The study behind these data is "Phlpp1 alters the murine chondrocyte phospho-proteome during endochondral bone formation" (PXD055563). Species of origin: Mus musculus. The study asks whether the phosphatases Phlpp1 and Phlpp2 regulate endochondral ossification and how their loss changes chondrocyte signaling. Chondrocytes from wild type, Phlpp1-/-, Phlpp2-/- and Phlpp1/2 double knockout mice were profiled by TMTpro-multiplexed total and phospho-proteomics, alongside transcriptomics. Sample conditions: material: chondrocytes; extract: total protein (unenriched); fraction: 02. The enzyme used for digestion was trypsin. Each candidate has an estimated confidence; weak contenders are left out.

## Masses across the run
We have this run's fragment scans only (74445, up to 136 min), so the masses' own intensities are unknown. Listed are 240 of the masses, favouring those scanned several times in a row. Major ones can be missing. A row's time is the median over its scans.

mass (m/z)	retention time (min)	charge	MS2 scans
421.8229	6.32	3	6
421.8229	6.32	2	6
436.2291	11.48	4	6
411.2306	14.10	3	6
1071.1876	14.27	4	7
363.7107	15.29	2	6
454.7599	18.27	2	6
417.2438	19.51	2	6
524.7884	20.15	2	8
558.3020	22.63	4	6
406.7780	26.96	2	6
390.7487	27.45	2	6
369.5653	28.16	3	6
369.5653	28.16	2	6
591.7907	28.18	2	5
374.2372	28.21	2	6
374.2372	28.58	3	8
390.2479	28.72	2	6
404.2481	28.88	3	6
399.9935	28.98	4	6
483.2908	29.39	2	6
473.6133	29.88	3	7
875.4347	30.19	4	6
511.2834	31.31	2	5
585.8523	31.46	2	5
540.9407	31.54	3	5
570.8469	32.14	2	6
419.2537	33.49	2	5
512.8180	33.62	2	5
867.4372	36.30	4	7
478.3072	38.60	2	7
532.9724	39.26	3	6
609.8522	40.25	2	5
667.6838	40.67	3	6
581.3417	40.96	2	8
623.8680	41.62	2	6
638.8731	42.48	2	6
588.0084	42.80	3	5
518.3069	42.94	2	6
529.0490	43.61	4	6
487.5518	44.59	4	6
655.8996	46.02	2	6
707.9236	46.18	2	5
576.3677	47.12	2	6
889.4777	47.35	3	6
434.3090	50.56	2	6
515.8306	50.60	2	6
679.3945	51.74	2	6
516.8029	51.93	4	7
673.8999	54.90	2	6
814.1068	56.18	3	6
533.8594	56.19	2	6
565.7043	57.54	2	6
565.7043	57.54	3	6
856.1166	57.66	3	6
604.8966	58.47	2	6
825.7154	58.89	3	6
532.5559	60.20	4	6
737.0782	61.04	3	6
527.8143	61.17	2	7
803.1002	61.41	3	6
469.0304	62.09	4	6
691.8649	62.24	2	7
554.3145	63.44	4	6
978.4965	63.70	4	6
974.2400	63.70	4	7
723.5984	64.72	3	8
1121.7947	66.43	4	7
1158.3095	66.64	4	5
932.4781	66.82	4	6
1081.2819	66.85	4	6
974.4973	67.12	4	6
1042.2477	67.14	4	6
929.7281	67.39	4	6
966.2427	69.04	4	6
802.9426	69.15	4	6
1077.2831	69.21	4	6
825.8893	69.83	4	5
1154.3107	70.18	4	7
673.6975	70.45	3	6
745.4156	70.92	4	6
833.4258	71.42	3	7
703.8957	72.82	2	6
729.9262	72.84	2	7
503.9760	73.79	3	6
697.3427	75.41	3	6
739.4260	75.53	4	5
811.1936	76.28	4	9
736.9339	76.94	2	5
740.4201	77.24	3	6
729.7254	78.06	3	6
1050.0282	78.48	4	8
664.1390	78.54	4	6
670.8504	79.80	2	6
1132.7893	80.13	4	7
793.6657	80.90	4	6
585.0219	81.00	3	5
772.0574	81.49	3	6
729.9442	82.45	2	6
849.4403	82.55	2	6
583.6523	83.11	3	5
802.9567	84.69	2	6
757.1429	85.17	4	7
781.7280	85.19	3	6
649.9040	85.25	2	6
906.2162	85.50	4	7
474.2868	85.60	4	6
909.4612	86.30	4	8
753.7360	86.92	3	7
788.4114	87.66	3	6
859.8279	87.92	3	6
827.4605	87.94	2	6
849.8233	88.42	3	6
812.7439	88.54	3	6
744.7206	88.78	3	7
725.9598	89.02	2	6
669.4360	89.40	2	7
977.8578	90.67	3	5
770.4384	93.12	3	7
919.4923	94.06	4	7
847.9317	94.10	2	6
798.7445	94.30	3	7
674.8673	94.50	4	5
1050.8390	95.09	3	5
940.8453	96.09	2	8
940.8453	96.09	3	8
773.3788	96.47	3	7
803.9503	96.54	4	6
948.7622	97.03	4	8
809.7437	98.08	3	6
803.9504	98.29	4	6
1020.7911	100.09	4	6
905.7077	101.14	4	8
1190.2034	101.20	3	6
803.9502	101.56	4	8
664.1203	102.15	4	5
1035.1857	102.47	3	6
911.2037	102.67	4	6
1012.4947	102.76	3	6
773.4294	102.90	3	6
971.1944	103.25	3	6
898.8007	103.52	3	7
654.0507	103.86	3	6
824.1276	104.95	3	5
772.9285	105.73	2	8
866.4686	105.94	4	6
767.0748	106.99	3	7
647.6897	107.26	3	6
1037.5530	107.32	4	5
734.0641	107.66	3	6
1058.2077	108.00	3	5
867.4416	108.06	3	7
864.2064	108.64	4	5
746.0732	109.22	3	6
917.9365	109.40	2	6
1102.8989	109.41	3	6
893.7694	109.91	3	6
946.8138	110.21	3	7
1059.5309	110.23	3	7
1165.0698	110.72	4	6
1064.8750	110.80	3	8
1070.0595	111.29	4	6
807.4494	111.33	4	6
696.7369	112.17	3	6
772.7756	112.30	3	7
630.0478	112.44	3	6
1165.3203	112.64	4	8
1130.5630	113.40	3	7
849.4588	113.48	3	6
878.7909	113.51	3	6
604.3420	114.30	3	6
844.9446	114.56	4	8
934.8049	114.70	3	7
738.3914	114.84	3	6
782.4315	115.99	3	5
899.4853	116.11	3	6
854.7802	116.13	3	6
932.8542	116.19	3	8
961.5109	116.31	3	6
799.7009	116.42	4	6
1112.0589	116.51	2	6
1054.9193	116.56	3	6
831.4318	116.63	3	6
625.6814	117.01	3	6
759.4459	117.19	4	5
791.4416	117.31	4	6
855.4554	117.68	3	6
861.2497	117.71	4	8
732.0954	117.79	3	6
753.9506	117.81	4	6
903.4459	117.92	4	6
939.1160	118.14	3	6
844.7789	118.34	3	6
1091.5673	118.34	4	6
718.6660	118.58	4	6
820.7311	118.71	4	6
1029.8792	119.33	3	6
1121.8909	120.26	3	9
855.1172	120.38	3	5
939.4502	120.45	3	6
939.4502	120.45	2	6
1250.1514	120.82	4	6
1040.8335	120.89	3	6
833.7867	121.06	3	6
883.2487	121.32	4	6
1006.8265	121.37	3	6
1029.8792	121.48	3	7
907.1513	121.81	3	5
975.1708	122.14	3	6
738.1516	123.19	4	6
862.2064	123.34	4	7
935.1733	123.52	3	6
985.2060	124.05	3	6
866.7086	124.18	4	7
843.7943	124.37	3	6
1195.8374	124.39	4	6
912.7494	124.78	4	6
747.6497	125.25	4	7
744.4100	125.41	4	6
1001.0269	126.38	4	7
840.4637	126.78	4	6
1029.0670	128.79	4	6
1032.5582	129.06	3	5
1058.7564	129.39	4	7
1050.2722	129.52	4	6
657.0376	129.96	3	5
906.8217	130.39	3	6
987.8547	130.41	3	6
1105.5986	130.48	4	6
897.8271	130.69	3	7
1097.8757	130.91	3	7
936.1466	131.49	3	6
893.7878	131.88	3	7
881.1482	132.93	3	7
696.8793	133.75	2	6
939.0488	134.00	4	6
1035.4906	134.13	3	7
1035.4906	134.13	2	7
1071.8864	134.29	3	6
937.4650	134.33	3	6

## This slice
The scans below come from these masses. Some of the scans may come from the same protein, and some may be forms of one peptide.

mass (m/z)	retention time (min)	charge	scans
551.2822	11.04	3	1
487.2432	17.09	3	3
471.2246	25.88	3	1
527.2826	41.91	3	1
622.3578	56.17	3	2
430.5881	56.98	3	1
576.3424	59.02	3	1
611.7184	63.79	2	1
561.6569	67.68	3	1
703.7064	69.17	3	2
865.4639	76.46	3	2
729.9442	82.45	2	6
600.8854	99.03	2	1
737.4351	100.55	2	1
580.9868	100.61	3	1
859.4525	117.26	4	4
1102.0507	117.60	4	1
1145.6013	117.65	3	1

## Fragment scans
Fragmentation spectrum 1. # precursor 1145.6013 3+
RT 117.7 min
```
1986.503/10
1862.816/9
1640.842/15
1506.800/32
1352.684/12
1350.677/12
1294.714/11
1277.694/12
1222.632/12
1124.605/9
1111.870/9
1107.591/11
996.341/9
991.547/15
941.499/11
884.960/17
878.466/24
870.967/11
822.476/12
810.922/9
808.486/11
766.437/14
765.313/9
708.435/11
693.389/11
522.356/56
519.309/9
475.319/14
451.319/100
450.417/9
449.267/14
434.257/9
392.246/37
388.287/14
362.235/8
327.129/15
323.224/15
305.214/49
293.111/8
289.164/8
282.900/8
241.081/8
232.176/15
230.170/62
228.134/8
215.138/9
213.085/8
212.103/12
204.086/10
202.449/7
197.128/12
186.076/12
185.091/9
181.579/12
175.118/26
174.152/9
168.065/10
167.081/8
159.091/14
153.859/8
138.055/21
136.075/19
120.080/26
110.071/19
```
Best match: (+304.21)-SGPFGQLFRPDNFIFGQTGAGNNWAK(+304.21) - high
From: Tubulin beta-6 chain (Tubb6, Q922F4)
Identified fragments:
| m/z | ion |
|---|---|
| 451.319 | y1 |
| 522.356 | y2 |
| 708.435 | y3 |
| 822.476 | y4 |
| 392.246 | b1 |
| 449.267 | b2 |
| 693.389 | b4 |
| 878.466 | b6 |
| 991.547 | b7 |
| 1294.714 | b9 |
| 1506.800 | b11 |
| 810.922 | b12++ |
| 1277.694 | b9-NH3 |
| 327.129 | PDN internal |
| 120.080 | Imm-F |
| 159.091 | Imm-W |
| 305.214 | intact tag |

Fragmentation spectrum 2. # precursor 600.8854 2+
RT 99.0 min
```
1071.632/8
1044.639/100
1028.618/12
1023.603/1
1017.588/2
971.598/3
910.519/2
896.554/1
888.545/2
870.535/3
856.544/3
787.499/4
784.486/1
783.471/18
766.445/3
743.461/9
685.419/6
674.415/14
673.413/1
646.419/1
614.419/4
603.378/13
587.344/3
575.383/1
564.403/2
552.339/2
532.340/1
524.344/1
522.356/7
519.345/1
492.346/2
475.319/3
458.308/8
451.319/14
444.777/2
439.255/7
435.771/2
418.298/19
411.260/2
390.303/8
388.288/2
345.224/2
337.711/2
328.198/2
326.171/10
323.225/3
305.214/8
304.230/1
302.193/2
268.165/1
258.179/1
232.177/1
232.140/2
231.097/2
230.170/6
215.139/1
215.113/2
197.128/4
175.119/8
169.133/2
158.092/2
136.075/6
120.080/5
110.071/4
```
Best match: (+304.21)-LPVEILGR - high
From: Epidermal growth factor receptor substrate 15 (Eps15, P42567)
Identified fragments:
| m/z | ion |
|---|---|
| 175.119 | y1 |
| 232.140 | y2 |
| 345.224 | y3 |
| 458.308 | y4 |
| 783.471 | y7 |
| 418.298 | b1 |
| 614.419 | b3 |
| 743.461 | b4 |
| 856.544 | b5 |
| 158.092 | y1-NH3 |
| 215.113 | y2-NH3 |
| 328.198 | y3-NH3 |
| 766.445 | y7-NH3 |
| 390.303 | a1 |
| 326.171 | PVE internal |
| 439.255 | PVEI internal |
| 552.339 | PVEIL internal |
| 305.214 | intact tag |
Probably mixed in: (+304.21)-LGQALTEVYAK(+304.21), 3+, precursor 601.03. Ions: y1 451.319, b2 475.319, y2 522.356, b3 603.378, b4 674.415, y3 685.419, y4 784.486, b5 787.499, b6 888.545, b7 1017.588

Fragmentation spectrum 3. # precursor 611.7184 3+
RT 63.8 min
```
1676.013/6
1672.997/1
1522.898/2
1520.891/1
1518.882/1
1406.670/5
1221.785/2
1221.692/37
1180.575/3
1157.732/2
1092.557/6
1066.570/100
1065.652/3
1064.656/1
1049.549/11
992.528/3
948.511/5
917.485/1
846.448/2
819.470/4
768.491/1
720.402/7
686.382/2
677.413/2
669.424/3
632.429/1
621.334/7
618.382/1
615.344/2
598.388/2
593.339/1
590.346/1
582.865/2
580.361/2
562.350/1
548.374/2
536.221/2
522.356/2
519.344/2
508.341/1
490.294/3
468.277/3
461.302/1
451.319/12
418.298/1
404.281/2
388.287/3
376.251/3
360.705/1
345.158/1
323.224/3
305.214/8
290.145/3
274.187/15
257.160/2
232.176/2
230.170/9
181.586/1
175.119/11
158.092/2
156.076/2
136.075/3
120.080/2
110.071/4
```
Best match: (+304.21)-K(+304.21)EAQVAFK(+304.21) - fairly high
From: Coiled-coil domain-containing protein 137 (Ccdc137, Q8R0K4)
Identified fragments:
| m/z | ion |
|---|---|
| 451.319 | y1 |
| 598.388 | y2 |
| 669.424 | y3 |
| 768.491 | y4 |
| 1065.652 | b4 |
| 582.865 | b5++ |
| 618.382 | b6++ |
| 120.080 | Imm-F |
| 305.214 | intact tag |
Probably mixed in: (+304.21)-ANMVVEVR, 2+, precursor 611.35. Ions: y1 175.119, y2 274.187, b2 490.294, b3 621.334, b4 720.402, b5 819.470, y7 846.448, b6 948.511

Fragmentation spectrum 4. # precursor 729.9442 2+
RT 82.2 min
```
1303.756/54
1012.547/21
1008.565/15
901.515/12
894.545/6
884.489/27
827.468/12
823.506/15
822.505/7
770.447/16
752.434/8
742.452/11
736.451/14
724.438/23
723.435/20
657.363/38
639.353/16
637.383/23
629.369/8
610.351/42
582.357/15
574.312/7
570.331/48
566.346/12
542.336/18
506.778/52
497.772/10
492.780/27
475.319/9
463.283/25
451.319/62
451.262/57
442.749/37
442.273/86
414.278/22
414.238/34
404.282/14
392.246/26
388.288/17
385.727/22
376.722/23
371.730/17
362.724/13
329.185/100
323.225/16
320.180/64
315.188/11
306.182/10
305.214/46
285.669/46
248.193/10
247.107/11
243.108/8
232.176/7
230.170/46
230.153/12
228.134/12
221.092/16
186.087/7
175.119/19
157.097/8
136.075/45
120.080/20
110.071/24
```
Best match: (+304.21)-AVFTVDAK(+304.21) - medium; alternatively (+304.21)-AVFTVADK(+304.21) - very low
The peaks leave doubt about the order of one residue pair.
From: PAS domain-containing serine/threonine-protein kinase (Pask, Q8CEE6), if the peptide is right
Identified fragments, taking the likeliest candidate:
| m/z | ion |
|---|---|
| 451.319 | y1 |
| 637.383 | y3 |
| 736.451 | y4 |
| 475.319 | b2 |
| 723.435 | b4 |
| 822.505 | b5 |
| 1008.565 | b7 |
| 120.080 | Imm-F |
| 305.214 | intact tag |

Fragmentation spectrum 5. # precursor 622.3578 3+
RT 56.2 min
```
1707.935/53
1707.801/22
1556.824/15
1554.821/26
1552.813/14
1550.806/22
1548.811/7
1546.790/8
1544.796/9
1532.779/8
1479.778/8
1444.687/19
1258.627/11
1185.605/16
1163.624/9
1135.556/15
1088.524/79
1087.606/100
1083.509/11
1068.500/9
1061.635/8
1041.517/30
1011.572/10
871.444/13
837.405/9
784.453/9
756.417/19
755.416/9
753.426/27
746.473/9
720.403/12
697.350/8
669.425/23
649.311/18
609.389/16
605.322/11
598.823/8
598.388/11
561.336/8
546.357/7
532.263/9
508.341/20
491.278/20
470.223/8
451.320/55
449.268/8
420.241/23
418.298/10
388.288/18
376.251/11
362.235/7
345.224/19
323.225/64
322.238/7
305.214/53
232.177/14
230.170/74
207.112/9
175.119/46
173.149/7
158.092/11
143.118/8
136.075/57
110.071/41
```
Best match: (+304.21)-DNDK(+304.21)DAFK(+304.21) - fairly high
From: Protein ELYS (Ahctf1, Q8CJF7)
Identified fragments:
| m/z | ion |
|---|---|
| 451.320 | y1 |
| 598.388 | y2 |
| 669.425 | y3 |
| 784.453 | y4 |
| 420.241 | b1 |
| 649.311 | b3 |
| 598.823 | b5++ |
| 305.214 | intact tag |

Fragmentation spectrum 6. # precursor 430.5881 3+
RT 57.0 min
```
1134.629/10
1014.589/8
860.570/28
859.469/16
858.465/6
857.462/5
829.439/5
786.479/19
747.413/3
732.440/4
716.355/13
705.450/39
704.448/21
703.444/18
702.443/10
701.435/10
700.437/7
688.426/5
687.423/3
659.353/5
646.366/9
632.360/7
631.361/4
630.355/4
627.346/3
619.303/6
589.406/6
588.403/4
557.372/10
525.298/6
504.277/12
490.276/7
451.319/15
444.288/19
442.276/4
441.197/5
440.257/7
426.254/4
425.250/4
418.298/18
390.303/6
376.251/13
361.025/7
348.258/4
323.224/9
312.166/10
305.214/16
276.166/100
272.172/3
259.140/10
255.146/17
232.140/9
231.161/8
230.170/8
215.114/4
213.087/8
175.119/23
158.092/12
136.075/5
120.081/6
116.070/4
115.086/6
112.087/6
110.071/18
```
Best match: (+304.21)-RLPDLDTR - high
From: Polypeptide N-acetylgalactosaminyltransferase 4 (Galnt4, O08832)
Identified fragments:
| m/z | ion |
|---|---|
| 175.119 | y1 |
| 276.166 | y2 |
| 504.277 | y4 |
| 619.303 | y5 |
| 716.355 | y6 |
| 829.439 | y7 |
| 231.161 | b1++ |
| 786.479 | b4 |
| 1014.589 | b6 |
| 158.092 | y1-NH3 |
| 259.140 | y2-NH3 |
| 557.372 | b2-NH3 |
| 441.197 | PDLD internal |
| 112.087 | Imm-R-NH3 |
| 305.214 | intact tag |

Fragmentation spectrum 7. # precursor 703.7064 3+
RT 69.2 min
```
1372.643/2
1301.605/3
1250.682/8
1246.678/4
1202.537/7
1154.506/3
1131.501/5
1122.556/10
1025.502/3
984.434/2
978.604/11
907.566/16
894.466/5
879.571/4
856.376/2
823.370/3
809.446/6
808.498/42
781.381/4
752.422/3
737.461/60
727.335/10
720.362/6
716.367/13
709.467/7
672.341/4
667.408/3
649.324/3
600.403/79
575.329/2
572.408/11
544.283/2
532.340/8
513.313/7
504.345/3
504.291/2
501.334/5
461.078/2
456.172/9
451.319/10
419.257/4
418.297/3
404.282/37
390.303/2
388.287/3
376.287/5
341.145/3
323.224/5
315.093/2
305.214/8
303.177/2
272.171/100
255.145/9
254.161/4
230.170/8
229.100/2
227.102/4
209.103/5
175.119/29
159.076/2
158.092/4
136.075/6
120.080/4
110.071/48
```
Best match: (+304.21)-VPVHAVAFQEPENDPR - high
From: Protein ELYS (Ahctf1, Q8CJF7)
Identified fragments:
| m/z | ion |
|---|---|
| 175.119 | y1 |
| 272.171 | y2 |
| 727.335 | y6 |
| 856.376 | y7 |
| 984.434 | y8 |
| 1131.501 | y9 |
| 1202.537 | y10 |
| 1301.605 | y11 |
| 1372.643 | y12 |
| 404.282 | b1 |
| 501.334 | b2 |
| 600.403 | b3 |
| 737.461 | b4 |
| 808.498 | b5 |
| 907.566 | b6 |
| 978.604 | b7 |
| 158.092 | y1-NH3 |
| 254.161 | y2-H2O |
| 255.145 | y2-NH3 |
| 376.287 | a1 |
| 572.408 | a3 |
| 709.467 | a4 |
| 879.571 | a6 |
| 209.103 | HA internal |
| 227.102 | EP internal |
| 341.145 | PEN internal |
| 456.172 | PEND internal |
| 504.291 | PVHAV internal |
| 575.329 | PVHAVA internal |
| 110.071 | Imm-H |
| 120.080 | Imm-F |
| 305.214 | intact tag |

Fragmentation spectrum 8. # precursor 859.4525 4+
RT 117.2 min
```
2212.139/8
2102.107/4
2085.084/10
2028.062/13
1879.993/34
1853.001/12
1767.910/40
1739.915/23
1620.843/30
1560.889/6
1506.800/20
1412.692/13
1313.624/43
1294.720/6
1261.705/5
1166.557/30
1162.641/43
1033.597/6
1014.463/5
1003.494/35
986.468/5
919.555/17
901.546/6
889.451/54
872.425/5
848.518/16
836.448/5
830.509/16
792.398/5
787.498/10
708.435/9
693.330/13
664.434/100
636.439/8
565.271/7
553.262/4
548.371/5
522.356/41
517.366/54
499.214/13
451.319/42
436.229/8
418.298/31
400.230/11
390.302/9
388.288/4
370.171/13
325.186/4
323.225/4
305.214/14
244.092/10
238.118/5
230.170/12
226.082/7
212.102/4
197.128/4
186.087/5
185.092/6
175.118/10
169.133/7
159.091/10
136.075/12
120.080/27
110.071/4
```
Same neutral mass as scan 1, in a different charge state and at about the same time. Shared peaks include scan 1's b9, b11, y1, y2 and y3.
Best match: (+304.21)-SGPFGQLFRPDNFIFGQTGAGNNWAK(+304.21) - fairly high
From: Tubulin beta-6 chain (Tubb6, Q922F4)
Identified fragments:
| m/z | ion |
|---|---|
| 451.319 | y1 |
| 522.356 | y2 |
| 708.435 | y3 |
| 1294.720 | b9 |
| 1506.800 | b11 |
| 1620.843 | b12 |
| 1767.910 | b13 |
| 2028.062 | b15 |
| 2085.084 | b16 |
| 1739.915 | a13 |
| 186.087 | GAG internal |
| 120.080 | Imm-F |
| 159.091 | Imm-W |
| 305.214 | intact tag |
Probably mixed in: (+304.21)-IVFPSANEVFYNPVQEFNR, 3+, precursor 858.78. Ions: y1 175.118, y3 436.229, b2 517.366, y4 565.271, b3 664.434, y5 693.330, y6 792.398, b5 848.518, y7 889.451, b6 919.555, y8 1003.494, b7 1033.597, b8 1162.641, y9 1166.557, b9 1261.705, y10 1313.624, y11 1412.692

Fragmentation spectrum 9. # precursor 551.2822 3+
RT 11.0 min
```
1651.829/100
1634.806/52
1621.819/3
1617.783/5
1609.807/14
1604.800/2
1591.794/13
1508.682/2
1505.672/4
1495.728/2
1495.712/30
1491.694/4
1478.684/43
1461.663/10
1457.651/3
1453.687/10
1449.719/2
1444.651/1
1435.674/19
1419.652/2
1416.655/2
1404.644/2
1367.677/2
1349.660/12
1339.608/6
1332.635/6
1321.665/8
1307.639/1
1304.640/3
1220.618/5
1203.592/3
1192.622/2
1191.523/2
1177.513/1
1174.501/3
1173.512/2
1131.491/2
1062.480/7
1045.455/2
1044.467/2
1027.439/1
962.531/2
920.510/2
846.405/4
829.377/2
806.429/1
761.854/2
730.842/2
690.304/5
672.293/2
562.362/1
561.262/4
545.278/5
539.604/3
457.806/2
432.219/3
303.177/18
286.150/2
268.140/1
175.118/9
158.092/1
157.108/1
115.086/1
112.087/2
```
Best match: (+304.21)-RESEREEEQR - high
From: Epidermal growth factor receptor substrate 15 (Eps15, P42567)
Identified fragments:
| m/z | ion |
|---|---|
| 175.118 | y1 |
| 303.177 | y2 |
| 432.219 | y3 |
| 561.262 | y4 |
| 690.304 | y5 |
| 846.405 | y6 |
| 1062.480 | y8 |
| 1191.523 | y9 |
| 806.429 | b4 |
| 962.531 | b5 |
| 1220.618 | b7 |
| 1349.660 | b8 |
| 157.108 | y1-H2O |
| 158.092 | y1-NH3 |
| 286.150 | y2-NH3 |
| 672.293 | y5-H2O |
| 829.377 | y6-NH3 |
| 1044.467 | y8-H2O |
| 1045.455 | y8-NH3 |
| 1173.512 | y9-H2O |
| 1174.501 | y9-NH3 |
| 1203.592 | b7-NH3 |
| 1332.635 | b8-NH3 |
| 730.842 | b9-NH3++ |
| 562.362 | a2 |
| 1192.622 | a7 |
| 1321.665 | a8 |
| 545.278 | precursor-H2O+++ |
| 1651.829 | precursor |
| 112.087 | Imm-R-NH3 |

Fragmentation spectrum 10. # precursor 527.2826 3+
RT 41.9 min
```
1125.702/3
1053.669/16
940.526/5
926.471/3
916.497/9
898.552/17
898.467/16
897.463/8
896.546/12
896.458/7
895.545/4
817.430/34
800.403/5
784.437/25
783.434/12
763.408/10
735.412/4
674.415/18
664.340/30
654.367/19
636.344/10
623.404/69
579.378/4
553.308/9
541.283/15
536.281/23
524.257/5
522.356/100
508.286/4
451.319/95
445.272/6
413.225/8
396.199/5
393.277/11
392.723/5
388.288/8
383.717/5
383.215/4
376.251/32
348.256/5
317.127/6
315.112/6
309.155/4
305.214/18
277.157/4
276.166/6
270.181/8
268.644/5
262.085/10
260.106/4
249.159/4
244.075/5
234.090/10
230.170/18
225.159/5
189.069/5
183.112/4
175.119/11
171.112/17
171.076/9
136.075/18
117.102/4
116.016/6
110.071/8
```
Best match: (+304.21)-AC(+57.02)QVYIQHTR - high
From: Protein flightless-1 homolog (Flii, Q9JJ28)
Identified fragments:
| m/z | ion |
|---|---|
| 175.119 | y1 |
| 276.166 | y2 |
| 413.225 | y3 |
| 541.283 | y4 |
| 654.367 | y5 |
| 817.430 | y6 |
| 916.497 | y7 |
| 376.251 | b1 |
| 536.281 | b2 |
| 664.340 | b3 |
| 763.408 | b4 |
| 926.471 | b5 |
| 396.199 | y3-NH3 |
| 524.257 | y4-NH3 |
| 800.403 | y6-NH3 |
| 348.256 | a1 |
| 508.286 | a2 |
| 636.344 | a3 |
| 735.412 | a4 |
| 110.071 | Imm-H |
| 136.075 | Imm-Y |
| 305.214 | intact tag |

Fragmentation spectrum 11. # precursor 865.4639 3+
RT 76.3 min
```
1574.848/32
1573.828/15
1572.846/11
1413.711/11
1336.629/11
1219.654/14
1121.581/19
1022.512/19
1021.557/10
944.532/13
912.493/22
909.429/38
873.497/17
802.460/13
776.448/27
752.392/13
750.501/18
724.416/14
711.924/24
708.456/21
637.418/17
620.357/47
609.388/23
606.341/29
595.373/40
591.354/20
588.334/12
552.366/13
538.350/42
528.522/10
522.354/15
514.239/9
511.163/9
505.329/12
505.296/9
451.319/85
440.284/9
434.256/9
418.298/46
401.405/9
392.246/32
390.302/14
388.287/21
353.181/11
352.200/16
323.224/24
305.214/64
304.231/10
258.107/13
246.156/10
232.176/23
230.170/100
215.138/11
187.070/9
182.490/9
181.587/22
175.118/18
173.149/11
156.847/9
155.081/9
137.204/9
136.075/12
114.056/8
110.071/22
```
Best match: (+304.21)-EATPVAAGEAGDEDGAVIVSK(+304.21) - high
From: Protein ELYS (Ahctf1, Q8CJF7)
Identified fragments:
| m/z | ion |
|---|---|
| 451.319 | y1 |
| 538.350 | y2 |
| 637.418 | y3 |
| 750.501 | y4 |
| 434.256 | b1 |
| 505.296 | b2 |
| 606.341 | b3 |
| 802.460 | b5 |
| 873.497 | b6 |
| 944.532 | b7 |
| 588.334 | b3-H2O |
| 258.107 | AGE internal |
| 305.214 | intact tag |

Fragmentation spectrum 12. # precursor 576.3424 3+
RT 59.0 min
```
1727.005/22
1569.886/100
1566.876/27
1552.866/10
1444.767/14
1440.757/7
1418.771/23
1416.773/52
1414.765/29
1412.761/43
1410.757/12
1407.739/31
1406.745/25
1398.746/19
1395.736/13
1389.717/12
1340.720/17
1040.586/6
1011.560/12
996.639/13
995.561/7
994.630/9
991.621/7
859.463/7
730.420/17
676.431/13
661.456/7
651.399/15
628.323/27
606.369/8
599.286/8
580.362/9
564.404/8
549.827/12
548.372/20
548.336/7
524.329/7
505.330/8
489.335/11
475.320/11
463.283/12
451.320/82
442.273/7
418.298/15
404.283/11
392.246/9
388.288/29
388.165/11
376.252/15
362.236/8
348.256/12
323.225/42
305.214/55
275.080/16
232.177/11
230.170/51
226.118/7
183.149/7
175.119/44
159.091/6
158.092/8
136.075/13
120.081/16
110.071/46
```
Best match: (+304.21)-MK(+304.21)ETLQNVR - fairly high
From: Spartin (Spart, Q8R1X6)
Identified fragments:
| m/z | ion |
|---|---|
| 175.119 | y1 |
| 730.420 | y6 |
| 859.463 | y7 |
| 549.827 | b4++ |
| 606.369 | b5++ |
| 158.092 | y1-NH3 |
| 1727.005 | precursor |
| 305.214 | intact tag |

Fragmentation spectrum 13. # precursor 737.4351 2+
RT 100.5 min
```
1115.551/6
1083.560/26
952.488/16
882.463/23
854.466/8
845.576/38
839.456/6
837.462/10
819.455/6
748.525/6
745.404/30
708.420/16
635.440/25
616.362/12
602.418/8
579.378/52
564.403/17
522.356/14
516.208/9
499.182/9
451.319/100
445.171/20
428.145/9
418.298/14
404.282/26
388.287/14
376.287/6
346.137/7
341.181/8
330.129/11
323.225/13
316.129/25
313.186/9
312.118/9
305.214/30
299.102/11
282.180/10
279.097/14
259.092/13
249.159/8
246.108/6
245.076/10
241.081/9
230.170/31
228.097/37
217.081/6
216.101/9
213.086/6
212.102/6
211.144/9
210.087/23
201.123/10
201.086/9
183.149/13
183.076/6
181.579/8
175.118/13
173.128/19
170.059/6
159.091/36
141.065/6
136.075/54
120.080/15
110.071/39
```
Best match: WEEAIPLALK(+304.21) - high
From: Leukotriene A-4 hydrolase (Lta4h, P24527)
Identified fragments:
| m/z | ion |
|---|---|
| 451.319 | y1 |
| 564.403 | y2 |
| 635.440 | y3 |
| 748.525 | y4 |
| 845.576 | y5 |
| 316.129 | b2 |
| 445.171 | b3 |
| 516.208 | b4 |
| 282.180 | AIP internal |
| 312.118 | EEA-H2O internal |
| 330.129 | EEA internal |
| 159.091 | Imm-W |
| 305.214 | intact tag |

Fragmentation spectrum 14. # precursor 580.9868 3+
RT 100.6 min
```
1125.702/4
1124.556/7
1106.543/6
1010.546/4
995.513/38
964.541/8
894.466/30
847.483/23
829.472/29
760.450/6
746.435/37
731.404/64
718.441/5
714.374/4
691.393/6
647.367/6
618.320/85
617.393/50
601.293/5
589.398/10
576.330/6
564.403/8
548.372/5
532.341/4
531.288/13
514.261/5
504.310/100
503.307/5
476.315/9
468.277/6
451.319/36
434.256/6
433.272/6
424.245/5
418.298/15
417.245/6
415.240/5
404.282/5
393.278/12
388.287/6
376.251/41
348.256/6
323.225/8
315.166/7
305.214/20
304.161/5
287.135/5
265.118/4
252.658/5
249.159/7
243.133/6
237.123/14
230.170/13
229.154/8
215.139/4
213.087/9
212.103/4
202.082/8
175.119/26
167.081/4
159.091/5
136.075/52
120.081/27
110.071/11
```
Best match: (+304.21)-AQLETYISNLER - high
From: Polypeptide N-acetylgalactosaminyltransferase 4 (Galnt4, O08832)
Identified fragments:
| m/z | ion |
|---|---|
| 175.119 | y1 |
| 304.161 | y2 |
| 417.245 | y3 |
| 531.288 | y4 |
| 618.320 | y5 |
| 731.404 | y6 |
| 894.466 | y7 |
| 995.513 | y8 |
| 1124.556 | y9 |
| 376.251 | b1 |
| 504.310 | b2 |
| 617.393 | b3 |
| 746.435 | b4 |
| 847.483 | b5 |
| 1010.546 | b6 |
| 287.135 | y2-NH3 |
| 514.261 | y4-NH3 |
| 601.293 | y5-NH3 |
| 714.374 | y6-NH3 |
| 1106.543 | y9-H2O |
| 829.472 | b5-H2O |
| 348.256 | a1 |
| 476.315 | a2 |
| 589.398 | a3 |
| 718.441 | a4 |
| 202.082 | SN internal |
| 215.139 | LE-CO internal |
| 237.123 | TY-CO internal |
| 243.133 | LE internal |
| 265.118 | TY internal |
| 315.166 | ISN internal |
| 136.075 | Imm-Y |
| 305.214 | intact tag |

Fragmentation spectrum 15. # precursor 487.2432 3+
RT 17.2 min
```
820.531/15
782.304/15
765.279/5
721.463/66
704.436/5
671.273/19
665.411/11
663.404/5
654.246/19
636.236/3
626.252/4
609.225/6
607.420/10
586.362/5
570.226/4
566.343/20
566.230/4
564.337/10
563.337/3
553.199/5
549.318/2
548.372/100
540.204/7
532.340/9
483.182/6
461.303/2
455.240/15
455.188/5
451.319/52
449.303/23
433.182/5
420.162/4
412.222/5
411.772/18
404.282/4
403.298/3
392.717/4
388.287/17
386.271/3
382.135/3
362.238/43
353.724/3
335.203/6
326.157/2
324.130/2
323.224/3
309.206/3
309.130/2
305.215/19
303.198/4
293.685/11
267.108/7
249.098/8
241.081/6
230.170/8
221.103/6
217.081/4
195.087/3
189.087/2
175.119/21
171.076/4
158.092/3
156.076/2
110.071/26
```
Best match: unknown

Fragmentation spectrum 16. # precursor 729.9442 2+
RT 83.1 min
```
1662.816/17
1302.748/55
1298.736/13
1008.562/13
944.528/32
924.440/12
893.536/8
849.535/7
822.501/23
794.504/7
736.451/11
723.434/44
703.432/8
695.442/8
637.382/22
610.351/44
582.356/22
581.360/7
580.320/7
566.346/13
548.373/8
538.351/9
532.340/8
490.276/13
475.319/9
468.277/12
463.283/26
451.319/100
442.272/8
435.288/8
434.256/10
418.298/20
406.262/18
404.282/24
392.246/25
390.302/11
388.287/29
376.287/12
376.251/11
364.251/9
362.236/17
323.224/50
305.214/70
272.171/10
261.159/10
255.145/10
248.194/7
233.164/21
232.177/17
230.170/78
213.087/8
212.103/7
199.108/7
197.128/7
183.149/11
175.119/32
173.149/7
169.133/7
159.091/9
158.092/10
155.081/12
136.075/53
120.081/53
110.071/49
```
Best match: (+304.21)-AVFTVADK(+304.21) - low; alternatively (+304.21)-AVFTVDAK(+304.21) - very low
The peaks leave doubt about the order of one residue pair.
Identified fragments, taking the likeliest candidate:
| m/z | ion |
|---|---|
| 451.319 | y1 |
| 566.346 | y2 |
| 637.382 | y3 |
| 736.451 | y4 |
| 376.251 | b1 |
| 475.319 | b2 |
| 723.434 | b4 |
| 822.501 | b5 |
| 893.536 | b6 |
| 1008.562 | b7 |
| 695.442 | a4 |
| 794.504 | a5 |
| 120.081 | Imm-F |
| 305.214 | intact tag |

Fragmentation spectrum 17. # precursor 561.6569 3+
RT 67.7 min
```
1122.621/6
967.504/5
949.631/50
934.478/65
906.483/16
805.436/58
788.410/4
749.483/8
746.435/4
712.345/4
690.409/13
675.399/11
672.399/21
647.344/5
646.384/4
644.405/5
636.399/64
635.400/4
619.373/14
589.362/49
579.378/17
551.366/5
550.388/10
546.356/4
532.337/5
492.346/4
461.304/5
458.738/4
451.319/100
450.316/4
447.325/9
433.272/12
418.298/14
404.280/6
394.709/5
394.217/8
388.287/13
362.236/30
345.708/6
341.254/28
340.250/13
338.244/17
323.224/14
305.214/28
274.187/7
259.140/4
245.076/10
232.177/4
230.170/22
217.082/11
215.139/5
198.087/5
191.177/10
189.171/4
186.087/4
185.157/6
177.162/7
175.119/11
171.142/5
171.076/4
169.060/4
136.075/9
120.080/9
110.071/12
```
Best match: (+304.21)-GLNTDELGQK(+304.21) - high
From: Spartin (Spart, Q8R1X6)
Identified fragments:
| m/z | ion |
|---|---|
| 451.319 | y1 |
| 579.378 | y2 |
| 636.399 | y3 |
| 749.483 | y4 |
| 362.236 | b1 |
| 589.362 | b3 |
| 690.409 | b4 |
| 805.436 | b5 |
| 934.478 | b6 |
| 619.373 | y3-NH3 |
| 672.399 | b4-H2O |
| 788.410 | b5-NH3 |
| 447.325 | a2 |
| 906.483 | a6 |
| 186.087 | GQ internal |
| 217.082 | TD internal |
| 245.076 | DE internal |
| 305.214 | intact tag |

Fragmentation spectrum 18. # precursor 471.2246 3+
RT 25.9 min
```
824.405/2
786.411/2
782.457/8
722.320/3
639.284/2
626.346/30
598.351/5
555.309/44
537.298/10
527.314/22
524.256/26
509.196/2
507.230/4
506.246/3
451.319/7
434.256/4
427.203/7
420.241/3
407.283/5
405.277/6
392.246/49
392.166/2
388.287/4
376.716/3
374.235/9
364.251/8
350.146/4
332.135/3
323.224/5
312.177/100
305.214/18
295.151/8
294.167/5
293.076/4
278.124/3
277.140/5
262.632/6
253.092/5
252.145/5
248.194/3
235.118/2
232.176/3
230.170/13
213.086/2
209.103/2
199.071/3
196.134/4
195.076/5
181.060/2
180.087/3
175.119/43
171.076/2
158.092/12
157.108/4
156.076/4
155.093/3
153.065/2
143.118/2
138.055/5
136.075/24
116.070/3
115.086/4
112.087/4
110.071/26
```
Best match: (+304.21)-SYAM(+15.99)DPDHR - high
From: AP-3 complex subunit beta-1 (Ap3b1, Q9Z1T1)
Identified fragments:
| m/z | ion |
|---|---|
| 175.119 | y1 |
| 312.177 | y2 |
| 427.203 | y3 |
| 524.256 | y4 |
| 262.632 | y4++ |
| 639.284 | y5 |
| 392.246 | b1 |
| 555.309 | b2 |
| 626.346 | b3 |
| 157.108 | y1-H2O |
| 158.092 | y1-NH3 |
| 294.167 | y2-H2O |
| 295.151 | y2-NH3 |
| 506.246 | y4-H2O |
| 507.230 | y4-NH3 |
| 722.320 | y6-CH4SO |
| 537.298 | b2-H2O |
| 824.405 | b5-CH4SO |
| 364.251 | a1 |
| 527.314 | a2 |
| 598.351 | a3 |
| 213.086 | DP internal |
| 253.092 | DH internal |
| 350.146 | PDH internal |
| 110.071 | Imm-H |
| 112.087 | Imm-R-NH3 |
| 136.075 | Imm-Y |
| 305.214 | intact tag |

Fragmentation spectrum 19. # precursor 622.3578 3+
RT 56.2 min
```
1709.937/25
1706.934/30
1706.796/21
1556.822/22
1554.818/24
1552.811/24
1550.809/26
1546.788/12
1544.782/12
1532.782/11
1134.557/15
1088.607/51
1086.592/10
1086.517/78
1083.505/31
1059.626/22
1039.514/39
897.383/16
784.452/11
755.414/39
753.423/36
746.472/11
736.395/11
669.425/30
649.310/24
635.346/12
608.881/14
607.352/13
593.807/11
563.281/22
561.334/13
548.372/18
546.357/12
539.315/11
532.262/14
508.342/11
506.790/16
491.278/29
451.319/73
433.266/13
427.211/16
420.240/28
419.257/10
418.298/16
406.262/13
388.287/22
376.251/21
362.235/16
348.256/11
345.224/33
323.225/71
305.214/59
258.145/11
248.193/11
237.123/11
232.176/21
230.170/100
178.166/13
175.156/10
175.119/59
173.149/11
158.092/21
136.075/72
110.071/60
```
Same precursor as scan 5 and at about the same time. Recurring here: that scan's b1, b3, y1, y3 and y4.
Best match: (+304.21)-DNDK(+304.21)DAFK(+304.21) - fairly high
From: Protein ELYS (Ahctf1, Q8CJF7)
Identified fragments:
| m/z | ion |
|---|---|
| 451.319 | y1 |
| 669.425 | y3 |
| 784.452 | y4 |
| 608.881 | y5++ |
| 420.240 | b1 |
| 649.310 | b3 |
| 305.214 | intact tag |

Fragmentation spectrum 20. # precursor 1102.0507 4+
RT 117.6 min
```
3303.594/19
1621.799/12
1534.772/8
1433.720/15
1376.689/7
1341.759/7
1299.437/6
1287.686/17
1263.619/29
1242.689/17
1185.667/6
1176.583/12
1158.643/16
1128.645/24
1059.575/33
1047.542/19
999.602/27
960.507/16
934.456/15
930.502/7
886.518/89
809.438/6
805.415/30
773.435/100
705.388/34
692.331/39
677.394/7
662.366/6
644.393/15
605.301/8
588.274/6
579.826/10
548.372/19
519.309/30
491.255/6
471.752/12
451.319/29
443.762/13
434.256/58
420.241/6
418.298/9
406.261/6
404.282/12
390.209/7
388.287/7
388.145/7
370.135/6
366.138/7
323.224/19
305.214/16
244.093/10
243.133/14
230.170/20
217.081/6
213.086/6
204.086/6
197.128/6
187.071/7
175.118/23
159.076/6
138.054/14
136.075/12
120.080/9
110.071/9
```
Best match: (+304.21)-EPLELLEGGVQGTGDAQADVGSQDLSTGLSELEISNTSQR - high
From: Protein phosphatase 1F (Ppm1f, Q8CGA0)
Identified fragments:
| m/z | ion |
|---|---|
| 175.118 | y1 |
| 390.209 | y3 |
| 491.255 | y4 |
| 605.301 | y5 |
| 692.331 | y6 |
| 805.415 | y7 |
| 934.456 | y8 |
| 1047.542 | y9 |
| 1176.583 | y10 |
| 1263.619 | y11 |
| 1376.689 | y12 |
| 1433.720 | y13 |
| 1534.772 | y14 |
| 1621.799 | y15 |
| 434.256 | b1 |
| 644.393 | b3 |
| 773.435 | b4 |
| 886.518 | b5 |
| 999.602 | b6 |
| 1128.645 | b7 |
| 1185.667 | b8 |
| 1242.689 | b9 |
| 1341.759 | b10 |
| 588.274 | y5-NH3 |
| 406.261 | a1 |
| 159.076 | GT internal |
| 187.071 | EG internal |
| 217.081 | SE internal |
| 243.133 | LE internal |
| 244.093 | QD internal |
| 388.145 | GSQD internal |
| 305.214 | intact tag |

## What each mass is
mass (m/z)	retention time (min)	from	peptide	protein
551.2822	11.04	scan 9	(+304.21)-RESEREEEQR	Eps15
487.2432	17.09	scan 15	unlabelled	-
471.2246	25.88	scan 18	(+304.21)-SYAM(+15.99)DPDHR	Ap3b1
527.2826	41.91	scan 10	(+304.21)-AC(+57.02)QVYIQHTR	Flii
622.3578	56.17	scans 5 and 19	(+304.21)-DNDK(+304.21)DAFK(+304.21)	Ahctf1
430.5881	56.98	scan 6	(+304.21)-RLPDLDTR	Galnt4
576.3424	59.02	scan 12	(+304.21)-MK(+304.21)ETLQNVR	Spart
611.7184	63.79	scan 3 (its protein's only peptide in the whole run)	(+304.21)-K(+304.21)EAQVAFK(+304.21)	Ccdc137 (rests on one peptide)
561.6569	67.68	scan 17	(+304.21)-GLNTDELGQK(+304.21)	Spart
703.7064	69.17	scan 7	(+304.21)-VPVHAVAFQEPENDPR	Ahctf1
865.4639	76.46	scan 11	(+304.21)-EATPVAAGEAGDEDGAVIVSK(+304.21)	Ahctf1
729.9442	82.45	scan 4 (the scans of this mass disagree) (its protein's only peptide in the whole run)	(+304.21)-AVFTVDAK(+304.21) (uncertain)	Pask, if the peptide is right (rests on one peptide)
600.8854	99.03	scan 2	(+304.21)-LPVEILGR	Eps15
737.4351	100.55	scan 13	WEEAIPLALK(+304.21)	Lta4h
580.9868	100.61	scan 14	(+304.21)-AQLETYISNLER	Galnt4
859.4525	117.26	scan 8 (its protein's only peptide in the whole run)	(+304.21)-SGPFGQLFRPDNFIFGQTGAGNNWAK(+304.21)	Tubb6 (rests on one peptide)
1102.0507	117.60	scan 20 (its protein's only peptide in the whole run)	(+304.21)-EPLELLEGGVQGTGDAQADVGSQDLSTGLSELEISNTSQR	Ppm1f (rests on one peptide)
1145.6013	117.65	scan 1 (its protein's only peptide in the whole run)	(+304.21)-SGPFGQLFRPDNFIFGQTGAGNNWAK(+304.21)	Tubb6 (rests on one peptide)

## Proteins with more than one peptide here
- Scans 2 and 9: 2 peptides of Epidermal growth factor receptor substrate 15 (Eps15, P42567). These scans cover residues 160-167 and 862-871 of its 897 residues.
- Scans 5, 7, 11 and 19: 3 peptides of Protein ELYS (Ahctf1, Q8CJF7). These scans cover residues 265-280, 1368-1375 and 1679-1699 of its 2243 residues.
- Scans 6 and 14: 2 peptides of Polypeptide N-acetylgalactosaminyltransferase 4 (Galnt4, O08832). These scans cover residues 48-55 and 184-195 of its 578 residues.
- Scans 12 and 17: 2 peptides of Spartin (Spart, Q8R1X6). These scans cover residues 30-39 and 81-89 of its 671 residues.